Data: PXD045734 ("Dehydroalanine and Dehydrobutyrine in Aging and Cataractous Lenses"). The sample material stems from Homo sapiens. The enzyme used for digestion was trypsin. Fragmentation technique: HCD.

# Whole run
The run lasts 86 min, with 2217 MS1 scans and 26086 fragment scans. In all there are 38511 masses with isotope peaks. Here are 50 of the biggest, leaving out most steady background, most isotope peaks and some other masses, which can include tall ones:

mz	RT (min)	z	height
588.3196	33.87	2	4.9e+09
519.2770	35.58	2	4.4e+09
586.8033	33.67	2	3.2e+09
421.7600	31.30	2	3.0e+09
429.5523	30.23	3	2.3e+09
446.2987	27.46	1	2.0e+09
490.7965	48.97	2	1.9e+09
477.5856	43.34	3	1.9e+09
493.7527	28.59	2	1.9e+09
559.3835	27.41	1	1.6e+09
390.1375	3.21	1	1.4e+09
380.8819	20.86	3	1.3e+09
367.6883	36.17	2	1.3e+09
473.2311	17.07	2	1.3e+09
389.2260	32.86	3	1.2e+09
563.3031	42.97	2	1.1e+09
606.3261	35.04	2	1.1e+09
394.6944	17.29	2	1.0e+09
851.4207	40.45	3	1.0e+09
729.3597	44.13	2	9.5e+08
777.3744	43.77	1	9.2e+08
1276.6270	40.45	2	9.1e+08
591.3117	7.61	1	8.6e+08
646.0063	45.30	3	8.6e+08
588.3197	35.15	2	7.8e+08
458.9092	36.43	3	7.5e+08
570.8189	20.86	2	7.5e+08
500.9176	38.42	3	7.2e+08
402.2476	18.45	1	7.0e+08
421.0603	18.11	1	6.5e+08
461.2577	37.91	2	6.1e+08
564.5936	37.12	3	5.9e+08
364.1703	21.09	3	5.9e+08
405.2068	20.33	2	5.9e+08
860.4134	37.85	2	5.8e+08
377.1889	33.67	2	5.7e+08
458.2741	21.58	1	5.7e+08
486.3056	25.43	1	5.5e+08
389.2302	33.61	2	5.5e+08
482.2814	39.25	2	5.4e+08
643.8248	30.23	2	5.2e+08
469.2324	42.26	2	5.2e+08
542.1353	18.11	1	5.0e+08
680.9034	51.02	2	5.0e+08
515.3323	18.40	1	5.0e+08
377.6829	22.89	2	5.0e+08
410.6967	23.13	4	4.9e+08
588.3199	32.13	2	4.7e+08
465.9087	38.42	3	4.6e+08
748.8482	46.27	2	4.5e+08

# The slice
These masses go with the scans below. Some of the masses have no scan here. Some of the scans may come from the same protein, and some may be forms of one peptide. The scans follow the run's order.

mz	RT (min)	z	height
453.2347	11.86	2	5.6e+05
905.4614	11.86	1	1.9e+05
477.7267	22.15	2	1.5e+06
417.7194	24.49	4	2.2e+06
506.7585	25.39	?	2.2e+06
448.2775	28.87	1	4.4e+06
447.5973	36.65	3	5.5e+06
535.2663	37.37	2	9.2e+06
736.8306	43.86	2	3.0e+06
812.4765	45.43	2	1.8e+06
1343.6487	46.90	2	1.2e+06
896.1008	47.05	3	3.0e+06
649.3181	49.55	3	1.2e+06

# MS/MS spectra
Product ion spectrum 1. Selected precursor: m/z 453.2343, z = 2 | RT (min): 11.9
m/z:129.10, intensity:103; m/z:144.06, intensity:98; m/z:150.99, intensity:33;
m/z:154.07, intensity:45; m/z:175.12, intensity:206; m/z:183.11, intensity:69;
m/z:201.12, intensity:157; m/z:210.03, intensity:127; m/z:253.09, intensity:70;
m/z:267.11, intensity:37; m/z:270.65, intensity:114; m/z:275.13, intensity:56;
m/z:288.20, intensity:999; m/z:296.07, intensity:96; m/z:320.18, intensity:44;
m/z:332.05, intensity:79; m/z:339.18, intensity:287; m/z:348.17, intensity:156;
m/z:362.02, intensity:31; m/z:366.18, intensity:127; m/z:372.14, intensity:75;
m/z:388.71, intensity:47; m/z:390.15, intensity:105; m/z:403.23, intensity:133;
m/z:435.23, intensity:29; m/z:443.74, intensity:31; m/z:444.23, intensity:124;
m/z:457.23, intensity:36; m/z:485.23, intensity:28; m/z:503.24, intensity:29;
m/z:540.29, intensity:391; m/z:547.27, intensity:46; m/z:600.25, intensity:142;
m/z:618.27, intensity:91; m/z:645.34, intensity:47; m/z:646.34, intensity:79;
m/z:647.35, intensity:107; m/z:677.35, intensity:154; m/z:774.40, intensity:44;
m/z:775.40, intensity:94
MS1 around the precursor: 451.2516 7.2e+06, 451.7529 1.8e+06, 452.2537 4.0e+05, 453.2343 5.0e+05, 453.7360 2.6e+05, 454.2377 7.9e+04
Labelled peaks: 175.12 is y1, 288.20 is y2, 403.23 is y3, 540.29 is y4, 270.65 is y4²⁺, 677.35 is y5, 339.18 is y5²⁺, 388.71 is y6²⁺, 366.18 is b3, 503.24 is b4, 618.27 is b5, 348.17 is b3-H2O, 485.23 is b4-H2O, 600.25 is b5-H2O, 201.12 is a2, 444.23 is precursor-H2O²⁺, 253.09 is HD internal, 275.13 is HH internal, 390.15 is HHD internal
Peptide candidates:
- EVHHDIR, probability 99%
Protein: Coxsackievirus and adenovirus receptor (CXADR, P78310)

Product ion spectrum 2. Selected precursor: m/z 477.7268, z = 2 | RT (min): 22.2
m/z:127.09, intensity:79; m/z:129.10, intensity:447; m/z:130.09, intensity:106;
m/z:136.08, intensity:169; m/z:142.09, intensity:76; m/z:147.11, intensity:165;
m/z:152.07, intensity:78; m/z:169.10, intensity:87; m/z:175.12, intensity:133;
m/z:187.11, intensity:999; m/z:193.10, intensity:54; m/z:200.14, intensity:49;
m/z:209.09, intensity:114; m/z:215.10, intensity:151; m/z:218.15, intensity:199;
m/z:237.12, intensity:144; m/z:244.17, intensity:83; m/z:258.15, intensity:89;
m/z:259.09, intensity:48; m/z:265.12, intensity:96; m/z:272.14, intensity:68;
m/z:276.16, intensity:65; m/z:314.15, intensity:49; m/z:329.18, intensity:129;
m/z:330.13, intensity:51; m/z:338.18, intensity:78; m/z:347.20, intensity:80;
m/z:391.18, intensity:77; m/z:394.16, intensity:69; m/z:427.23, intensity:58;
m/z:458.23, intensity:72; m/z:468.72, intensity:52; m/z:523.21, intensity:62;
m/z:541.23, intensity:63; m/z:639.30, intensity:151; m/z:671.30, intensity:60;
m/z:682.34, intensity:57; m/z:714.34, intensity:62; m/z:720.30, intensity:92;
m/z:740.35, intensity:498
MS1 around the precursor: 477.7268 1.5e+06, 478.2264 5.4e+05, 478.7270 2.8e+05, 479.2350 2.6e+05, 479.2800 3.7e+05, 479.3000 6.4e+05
Labelled peaks: 147.11 is y1, 218.15 is y2, 347.20 is y3, 639.30 is y5, 740.35 is y6, 215.10 is b2, 129.10 is y1-H2O, 130.09 is y1-NH3, 200.14 is y2-H2O, 329.18 is y3-H2O, 458.23 is y4-H2O, 187.11 is a2, 468.72 is precursor-H2O²⁺, 237.12 is TY-CO internal, 259.09 is EE internal, 265.12 is TY internal, 330.13 is EEA internal, 394.16 is TYE internal, 523.21 is TYEE internal, 136.08 is Y immonium
Peptide candidates:
- DVTYEEAK, probability 90%
Protein: Ras-related protein Rab-14 (RAB14, P61106)

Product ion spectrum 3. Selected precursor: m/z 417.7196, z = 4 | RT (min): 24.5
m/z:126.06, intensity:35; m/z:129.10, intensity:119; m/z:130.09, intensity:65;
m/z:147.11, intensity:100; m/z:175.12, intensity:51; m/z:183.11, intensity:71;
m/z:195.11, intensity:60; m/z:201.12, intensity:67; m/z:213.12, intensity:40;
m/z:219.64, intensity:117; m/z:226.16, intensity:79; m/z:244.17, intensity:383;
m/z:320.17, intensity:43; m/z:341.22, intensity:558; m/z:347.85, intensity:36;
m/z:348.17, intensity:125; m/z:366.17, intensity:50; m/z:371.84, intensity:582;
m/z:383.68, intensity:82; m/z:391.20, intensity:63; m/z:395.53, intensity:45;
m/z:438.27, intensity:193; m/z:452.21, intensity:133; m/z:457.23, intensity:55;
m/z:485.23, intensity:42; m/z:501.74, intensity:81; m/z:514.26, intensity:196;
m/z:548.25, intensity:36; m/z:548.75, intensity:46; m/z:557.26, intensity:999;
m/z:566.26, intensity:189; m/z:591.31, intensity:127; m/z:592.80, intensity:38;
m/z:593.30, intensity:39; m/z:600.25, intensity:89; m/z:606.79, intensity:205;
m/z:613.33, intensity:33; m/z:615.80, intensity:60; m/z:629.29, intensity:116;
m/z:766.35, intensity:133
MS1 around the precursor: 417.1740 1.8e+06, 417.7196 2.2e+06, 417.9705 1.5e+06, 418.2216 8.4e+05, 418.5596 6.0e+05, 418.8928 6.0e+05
Labelled peaks: 147.11 is y1, 244.17 is y2, 341.22 is y3, 438.27 is y4, 219.64 is y4²⁺, 566.26 is b9²⁺, 615.80 is b10²⁺, 129.10 is y1-H2O, 130.09 is y1-NH3, 226.16 is y2-H2O, 348.17 is b3-H2O, 485.23 is b4-H2O, 600.25 is b5-H2O, 557.26 is b9-H2O²⁺, 606.79 is b10-H2O²⁺, 201.12 is a2, 195.11 is PP internal, 514.26 is DIRE internal
Peptide candidates:
- EVHHDIREDVPPPK, probability 90%
Protein: Coxsackievirus and adenovirus receptor (CXADR, P78310)

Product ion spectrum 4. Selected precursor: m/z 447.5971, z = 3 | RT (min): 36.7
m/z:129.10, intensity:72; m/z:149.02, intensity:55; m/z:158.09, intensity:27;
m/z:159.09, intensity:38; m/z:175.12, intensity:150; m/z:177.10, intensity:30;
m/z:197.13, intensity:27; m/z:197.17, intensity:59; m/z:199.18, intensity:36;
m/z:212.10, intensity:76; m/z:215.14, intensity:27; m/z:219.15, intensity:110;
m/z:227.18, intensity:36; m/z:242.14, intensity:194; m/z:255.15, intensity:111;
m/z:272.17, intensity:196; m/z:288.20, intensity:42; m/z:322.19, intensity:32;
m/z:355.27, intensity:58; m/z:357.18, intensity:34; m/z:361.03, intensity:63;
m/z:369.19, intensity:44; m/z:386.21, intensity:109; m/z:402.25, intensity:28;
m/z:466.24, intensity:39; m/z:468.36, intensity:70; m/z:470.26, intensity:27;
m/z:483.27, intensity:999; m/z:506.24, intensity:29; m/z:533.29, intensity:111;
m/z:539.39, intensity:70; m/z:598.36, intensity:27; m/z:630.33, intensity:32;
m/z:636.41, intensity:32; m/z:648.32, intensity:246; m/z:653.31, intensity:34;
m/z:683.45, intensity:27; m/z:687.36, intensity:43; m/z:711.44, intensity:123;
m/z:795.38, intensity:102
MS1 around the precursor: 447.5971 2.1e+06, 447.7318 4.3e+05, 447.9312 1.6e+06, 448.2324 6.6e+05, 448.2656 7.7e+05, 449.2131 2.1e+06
Labelled peaks: 175.12 is y1, 272.17 is y2, 386.21 is y3, 483.27 is y4, 242.14 is y4²⁺, 687.36 is y6, 355.27 is b3, 468.36 is b4, 539.39 is b5, 711.44 is b7, 158.09 is y1-NH3, 255.15 is y2-NH3, 369.19 is y3-NH3, 466.24 is y4-NH3, 636.41 is b6-H2O, 683.45 is a7, 199.18 is II-CO internal, 212.10 is PN internal, 227.18 is II internal, 357.18 is IAN[Deamidated]G internal
Peptide candidates:
- KIIIAN[Deamidated]GFPNPR, probability 99%
Protein: Lactase-like protein (LCTL, Q6UWM7)

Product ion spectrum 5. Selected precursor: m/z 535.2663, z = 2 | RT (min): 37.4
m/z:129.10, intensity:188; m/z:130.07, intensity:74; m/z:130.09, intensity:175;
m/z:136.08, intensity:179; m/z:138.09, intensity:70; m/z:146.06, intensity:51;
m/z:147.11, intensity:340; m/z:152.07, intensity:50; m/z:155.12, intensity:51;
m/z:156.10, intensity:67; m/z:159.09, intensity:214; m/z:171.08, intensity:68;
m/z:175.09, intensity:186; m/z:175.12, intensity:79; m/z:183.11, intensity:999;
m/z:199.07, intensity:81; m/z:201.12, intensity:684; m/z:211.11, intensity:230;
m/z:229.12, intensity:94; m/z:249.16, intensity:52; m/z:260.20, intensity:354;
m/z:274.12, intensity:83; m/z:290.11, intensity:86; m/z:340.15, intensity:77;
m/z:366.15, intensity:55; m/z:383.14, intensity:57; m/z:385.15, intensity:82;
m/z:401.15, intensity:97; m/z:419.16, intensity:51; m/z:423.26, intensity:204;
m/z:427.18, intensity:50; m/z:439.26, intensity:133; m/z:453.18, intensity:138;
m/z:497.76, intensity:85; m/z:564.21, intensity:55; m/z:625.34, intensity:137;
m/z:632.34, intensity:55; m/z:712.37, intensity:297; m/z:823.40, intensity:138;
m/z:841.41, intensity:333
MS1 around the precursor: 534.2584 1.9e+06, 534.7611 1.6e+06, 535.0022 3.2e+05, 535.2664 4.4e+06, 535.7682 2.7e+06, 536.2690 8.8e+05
Labelled peaks: 147.11 is y1, 260.20 is y2, 423.26 is y3, 625.34 is y4, 712.37 is y5, 841.41 is y6, 229.12 is b2, 129.10 is y1-H2O, 130.09 is y1-NH3, 823.40 is y6-H2O, 211.11 is b2-H2O, 340.15 is b3-H2O, 427.18 is b4-H2O, 201.12 is a2, 290.11 is SW[Oxidation] internal, 366.15 is W[Oxidation]Y internal, 401.15 is ESW[Oxidation]-H2O internal, 419.16 is ESW[Oxidation] internal, 453.18 is SW[Oxidation]Y internal, 136.08 is Y immonium, 159.09 is W immonium
Peptide candidates:
- EVESW[Oxidation]YLK, probability 75%
Protein: Lactase-like protein (LCTL, Q6UWM7), if the peptide is right

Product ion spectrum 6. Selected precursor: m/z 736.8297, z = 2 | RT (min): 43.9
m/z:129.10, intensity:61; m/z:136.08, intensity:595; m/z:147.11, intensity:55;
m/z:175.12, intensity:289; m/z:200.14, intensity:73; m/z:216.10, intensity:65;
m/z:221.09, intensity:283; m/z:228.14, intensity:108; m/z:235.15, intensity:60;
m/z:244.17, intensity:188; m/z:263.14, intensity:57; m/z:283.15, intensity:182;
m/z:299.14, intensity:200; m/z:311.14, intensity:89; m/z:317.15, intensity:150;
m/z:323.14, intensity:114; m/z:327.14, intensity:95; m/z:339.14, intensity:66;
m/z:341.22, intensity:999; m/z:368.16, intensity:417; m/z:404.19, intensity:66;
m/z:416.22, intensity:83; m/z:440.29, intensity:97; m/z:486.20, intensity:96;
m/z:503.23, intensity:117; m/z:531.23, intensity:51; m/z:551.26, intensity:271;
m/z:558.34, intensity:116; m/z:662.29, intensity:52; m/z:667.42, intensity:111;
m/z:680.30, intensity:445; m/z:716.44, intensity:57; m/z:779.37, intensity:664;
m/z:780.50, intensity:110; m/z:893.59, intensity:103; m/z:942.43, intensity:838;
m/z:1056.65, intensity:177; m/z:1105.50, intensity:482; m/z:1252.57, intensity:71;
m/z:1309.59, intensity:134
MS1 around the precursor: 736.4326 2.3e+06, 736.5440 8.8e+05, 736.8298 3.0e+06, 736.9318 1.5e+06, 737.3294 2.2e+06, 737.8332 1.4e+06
Labelled peaks: 175.12 is y1, 404.19 is y3, 551.26 is y4, 680.30 is y5, 779.37 is y6, 942.43 is y7, 1105.50 is y8, 1252.57 is y9, 1309.59 is y10, 221.09 is b2, 368.16 is b3, 531.23 is b4, 662.29 is y5-H2O, 503.23 is a4, 235.15 is YV-CO internal, 263.14 is YV internal, 283.15 is FY-CO internal, 299.14 is YY-CO internal, 311.14 is FY internal, 327.14 is YY internal, 136.08 is Y immonium
Peptide candidates:
- YGFYYVEFNDR, probability 99%
Protein: Lactase-like protein (LCTL, Q6UWM7)
Probably co-isolated: TSQVYLIVQVPPK (2+), giving 147.11 is y1, 244.17 is y2, 317.15 is b3, 341.22 is y3, 416.22 is b4, 440.29 is y4, 667.42 is y6, 780.50 is y7, 893.59 is y8, 1056.65 is y9

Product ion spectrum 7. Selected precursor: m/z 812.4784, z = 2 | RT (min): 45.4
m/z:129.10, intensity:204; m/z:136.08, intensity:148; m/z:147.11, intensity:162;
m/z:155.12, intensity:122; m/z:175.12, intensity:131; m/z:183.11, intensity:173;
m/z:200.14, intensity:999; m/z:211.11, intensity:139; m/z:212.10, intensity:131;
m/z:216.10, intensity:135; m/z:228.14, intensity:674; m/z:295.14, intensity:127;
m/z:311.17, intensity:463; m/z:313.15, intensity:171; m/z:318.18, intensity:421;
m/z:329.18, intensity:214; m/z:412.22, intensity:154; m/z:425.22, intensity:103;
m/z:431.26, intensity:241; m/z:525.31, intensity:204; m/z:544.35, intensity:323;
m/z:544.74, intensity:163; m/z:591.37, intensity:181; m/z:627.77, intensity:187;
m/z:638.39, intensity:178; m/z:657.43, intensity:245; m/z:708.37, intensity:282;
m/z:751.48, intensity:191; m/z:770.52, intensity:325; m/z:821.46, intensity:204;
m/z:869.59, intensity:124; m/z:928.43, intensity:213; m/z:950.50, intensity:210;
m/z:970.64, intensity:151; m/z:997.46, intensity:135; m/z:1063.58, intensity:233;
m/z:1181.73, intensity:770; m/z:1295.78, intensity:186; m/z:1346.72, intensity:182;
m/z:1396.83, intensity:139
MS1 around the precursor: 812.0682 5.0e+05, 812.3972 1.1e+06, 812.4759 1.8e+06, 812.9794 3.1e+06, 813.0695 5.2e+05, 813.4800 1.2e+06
Labelled peaks: 147.11 is y1, 318.18 is y3, 431.26 is y4, 544.35 is y5, 657.43 is y6, 770.52 is y7, 869.59 is y8, 970.64 is y9, 1181.73 is y11, 591.37 is y11²⁺, 1295.78 is y12, 1396.83 is y13, 228.14 is b2, 329.18 is b3, 129.10 is y1-H2O, 211.11 is b2-NH3, 311.17 is b3-H2O, 425.22 is b4-H2O, 950.50 is b9-NH3, 1063.58 is b10-NH3, 200.14 is a2, 212.10 is NP internal, 216.10 is TN internal, 295.14 is TNP-H2O internal, 313.15 is TNP internal, 412.22 is PNTV internal, 525.31 is PNTVI internal, 638.39 is PNTVII internal
Peptide candidates:
- NLTNPNTVIILIGNK, probability 99%
Protein: Ras-related protein Rab-14 (RAB14, P61106)

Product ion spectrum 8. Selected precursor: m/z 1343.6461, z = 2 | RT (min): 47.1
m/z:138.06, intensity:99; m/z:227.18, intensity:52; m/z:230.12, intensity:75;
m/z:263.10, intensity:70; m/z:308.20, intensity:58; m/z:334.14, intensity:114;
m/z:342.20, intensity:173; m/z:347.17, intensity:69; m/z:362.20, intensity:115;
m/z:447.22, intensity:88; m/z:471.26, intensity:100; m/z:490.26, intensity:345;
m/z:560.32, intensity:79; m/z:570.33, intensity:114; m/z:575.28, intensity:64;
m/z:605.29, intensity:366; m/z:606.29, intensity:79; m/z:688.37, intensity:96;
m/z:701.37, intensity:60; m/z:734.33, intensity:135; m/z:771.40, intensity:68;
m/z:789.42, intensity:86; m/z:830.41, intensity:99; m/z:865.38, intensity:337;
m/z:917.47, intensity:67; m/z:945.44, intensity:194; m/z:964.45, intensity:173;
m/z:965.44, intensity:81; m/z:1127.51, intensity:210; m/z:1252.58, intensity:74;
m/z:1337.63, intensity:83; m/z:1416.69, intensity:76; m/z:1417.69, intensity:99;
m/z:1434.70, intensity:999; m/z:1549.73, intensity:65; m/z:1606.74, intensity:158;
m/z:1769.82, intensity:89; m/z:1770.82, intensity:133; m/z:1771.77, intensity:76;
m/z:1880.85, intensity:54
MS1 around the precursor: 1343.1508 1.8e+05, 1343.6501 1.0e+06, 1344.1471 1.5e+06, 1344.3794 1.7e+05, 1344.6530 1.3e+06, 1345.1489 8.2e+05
Labelled peaks: 362.20 is y3, 490.26 is y5, 605.29 is y6, 734.33 is y7, 865.38 is y8, 964.45 is y9, 1127.51 is y10, 1337.63 is y12, 1434.70 is y13, 1549.73 is y14, 1606.74 is y15, 1769.82 is y16, 227.18 is b2, 342.20 is b3, 560.32 is b5, 688.37 is b6, 789.42 is b7, 917.47 is b8, 1252.58 is b11, 1416.69 is y13-H2O, 1417.69 is y13-NH3, 1880.85 is y17-NH3, 471.26 is b4-H2O, 771.40 is b7-H2O, 230.12 is QT internal, 263.10 is N[Deamidated]F internal, 308.20 is PPI internal, 334.14 is N[Deamidated]FA internal, 347.17 is FAQ internal, 447.22 is LN[Deamidated]FA internal, 570.33 is PPIYV internal, 701.37 is PPIYVM internal, 1770.82 is y16+i
Peptide candidates:
- LLN[Deamidated]FAQTQYGDPPIYVMEN[Deamidated]GASQK, probability 98%
Protein: Lactase-like protein (LCTL, Q6UWM7)

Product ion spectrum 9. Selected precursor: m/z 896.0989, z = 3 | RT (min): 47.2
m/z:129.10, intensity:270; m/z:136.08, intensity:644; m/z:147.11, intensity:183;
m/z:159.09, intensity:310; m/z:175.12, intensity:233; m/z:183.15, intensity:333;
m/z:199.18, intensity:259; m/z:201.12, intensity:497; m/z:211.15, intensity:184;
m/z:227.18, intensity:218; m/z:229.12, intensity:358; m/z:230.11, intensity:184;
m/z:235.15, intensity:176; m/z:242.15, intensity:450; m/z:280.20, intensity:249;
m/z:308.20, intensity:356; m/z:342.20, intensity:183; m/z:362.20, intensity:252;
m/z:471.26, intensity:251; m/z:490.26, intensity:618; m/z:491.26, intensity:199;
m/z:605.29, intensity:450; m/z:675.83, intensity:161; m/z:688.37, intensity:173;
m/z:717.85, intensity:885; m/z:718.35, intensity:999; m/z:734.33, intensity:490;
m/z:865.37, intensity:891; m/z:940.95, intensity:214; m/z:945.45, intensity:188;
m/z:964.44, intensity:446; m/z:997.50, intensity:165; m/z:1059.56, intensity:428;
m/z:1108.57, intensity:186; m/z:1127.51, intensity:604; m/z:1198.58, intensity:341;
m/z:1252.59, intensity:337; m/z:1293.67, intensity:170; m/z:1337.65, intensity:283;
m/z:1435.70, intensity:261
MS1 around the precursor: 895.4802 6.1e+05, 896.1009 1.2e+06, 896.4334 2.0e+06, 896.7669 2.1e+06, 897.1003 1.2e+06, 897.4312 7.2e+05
The same neutral mass as scan 8, in a different charge state and at about the same time. Shared peaks include scan 8's y3, y5, y6, y7, y8, y9, y10 and y12.
Labelled peaks: 147.11 is y1, 362.20 is y3, 490.26 is y5, 605.29 is y6, 734.33 is y7, 865.37 is y8, 964.44 is y9, 1127.51 is y10, 1337.65 is y12, 717.85 is y13²⁺, 227.18 is b2, 342.20 is b3, 688.37 is b6, 1252.59 is b11, 129.10 is y1-H2O, 471.26 is b4-H2O, 199.18 is a2, 183.15 is PI-CO internal, 201.12 is LN[Deamidated]-CO internal, 211.15 is PI internal, 229.12 is LN[Deamidated] internal, 230.11 is QT internal, 308.20 is PPI internal, 136.08 is Y immonium, 718.35 is y13²⁺+i
Peptide candidates:
- LLN[Deamidated]FAQTQYGDPPIYVMEN[Deamidated]GASQK, probability 95%
- LLNFAQ[Deamidated]TQYGDPPIYVMEN[Deamidated]GASQK, probability 5%
The site of the modification is ambiguous.
Protein: Lactase-like protein (LCTL, Q6UWM7)

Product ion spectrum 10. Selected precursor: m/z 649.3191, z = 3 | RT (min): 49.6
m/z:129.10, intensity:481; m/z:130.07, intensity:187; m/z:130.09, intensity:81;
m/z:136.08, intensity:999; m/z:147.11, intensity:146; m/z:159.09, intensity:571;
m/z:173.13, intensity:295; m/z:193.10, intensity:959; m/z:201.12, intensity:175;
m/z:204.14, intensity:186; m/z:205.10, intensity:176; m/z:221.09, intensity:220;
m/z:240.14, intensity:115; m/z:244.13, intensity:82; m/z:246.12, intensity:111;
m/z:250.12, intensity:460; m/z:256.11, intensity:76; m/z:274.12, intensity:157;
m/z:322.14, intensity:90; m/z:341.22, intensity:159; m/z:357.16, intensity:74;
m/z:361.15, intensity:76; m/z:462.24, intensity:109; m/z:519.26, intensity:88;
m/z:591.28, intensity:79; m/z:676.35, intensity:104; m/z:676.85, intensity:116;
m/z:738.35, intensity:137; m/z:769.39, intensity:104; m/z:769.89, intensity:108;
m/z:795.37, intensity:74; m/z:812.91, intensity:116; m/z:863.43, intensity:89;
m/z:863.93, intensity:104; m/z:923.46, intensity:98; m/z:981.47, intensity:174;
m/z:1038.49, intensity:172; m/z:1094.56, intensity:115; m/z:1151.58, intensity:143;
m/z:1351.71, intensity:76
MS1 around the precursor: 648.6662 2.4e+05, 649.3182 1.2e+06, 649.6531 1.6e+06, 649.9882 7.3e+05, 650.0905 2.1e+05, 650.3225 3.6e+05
Labelled peaks: 147.11 is y1, 462.24 is y3, 591.28 is y4, 738.35 is y5, 923.46 is y6, 1038.49 is y7, 1151.58 is y8, 1351.71 is y10, 676.35 is y10²⁺, 769.39 is y11²⁺, 812.91 is y12²⁺, 863.43 is y13²⁺, 221.09 is b2, 322.14 is b3, 795.37 is b7, 129.10 is y1-H2O, 130.09 is y1-NH3, 130.07 is y2-NH3²⁺, 193.10 is a2, 173.13 is SL-CO internal, 201.12 is SL internal, 246.12 is SW-CO internal, 256.11 is SW-H2O internal, 274.12 is SW internal, 361.15 is SWS internal, 136.08 is Y immonium, 159.09 is W immonium, 676.85 is y10²⁺+i, 769.89 is y11²⁺+i, 863.93 is y13²⁺+i
Peptide candidates:
- GYTSWSLLDK[Carbamidomethyl]FEWEK, probability 70%
Protein: Lactase-like protein (LCTL, Q6UWM7), if the peptide is right

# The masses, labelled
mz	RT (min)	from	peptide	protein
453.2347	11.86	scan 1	EVHHDIR	CXADR
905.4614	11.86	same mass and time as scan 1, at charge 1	EVHHDIR	CXADR
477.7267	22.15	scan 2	DVTYEEAK	RAB14
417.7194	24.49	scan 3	EVHHDIREDVPPPK	CXADR
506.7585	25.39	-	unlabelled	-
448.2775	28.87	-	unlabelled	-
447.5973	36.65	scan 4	KIIIAN[Deamidated]GFPNPR	LCTL
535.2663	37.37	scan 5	EVESW[Oxidation]YLK (uncertain)	LCTL, if the peptide is right
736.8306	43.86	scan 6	YGFYYVEFNDR	LCTL
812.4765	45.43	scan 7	NLTNPNTVIILIGNK	RAB14
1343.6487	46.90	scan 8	LLN[Deamidated]FAQTQYGDPPIYVMEN[Deamidated]GASQK	LCTL
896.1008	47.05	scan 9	LLN[Deamidated]FAQTQYGDPPIYVMEN[Deamidated]GASQK (site uncertain)	LCTL
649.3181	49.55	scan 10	GYTSWSLLDK[Carbamidomethyl]FEWEK (uncertain)	LCTL, if the peptide is right

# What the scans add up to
- Scans 1 and 3: 2 peptides of Coxsackievirus and adenovirus receptor (CXADR, P78310). These scans cover residues 272-285 of its 365 residues.
- Scans 2 and 7: 2 peptides of Ras-related protein Rab-14 (RAB14, P61106). These scans cover residues 111-125 and 133-140 of its 215 residues.
- Scans 4, 6, 8 and 9: 3 peptides of Lactase-like protein (LCTL, Q6UWM7). These scans cover residues 394-417, 471-481 and 496-507 of its 567 residues. Scans 5 and 10 may belong here too.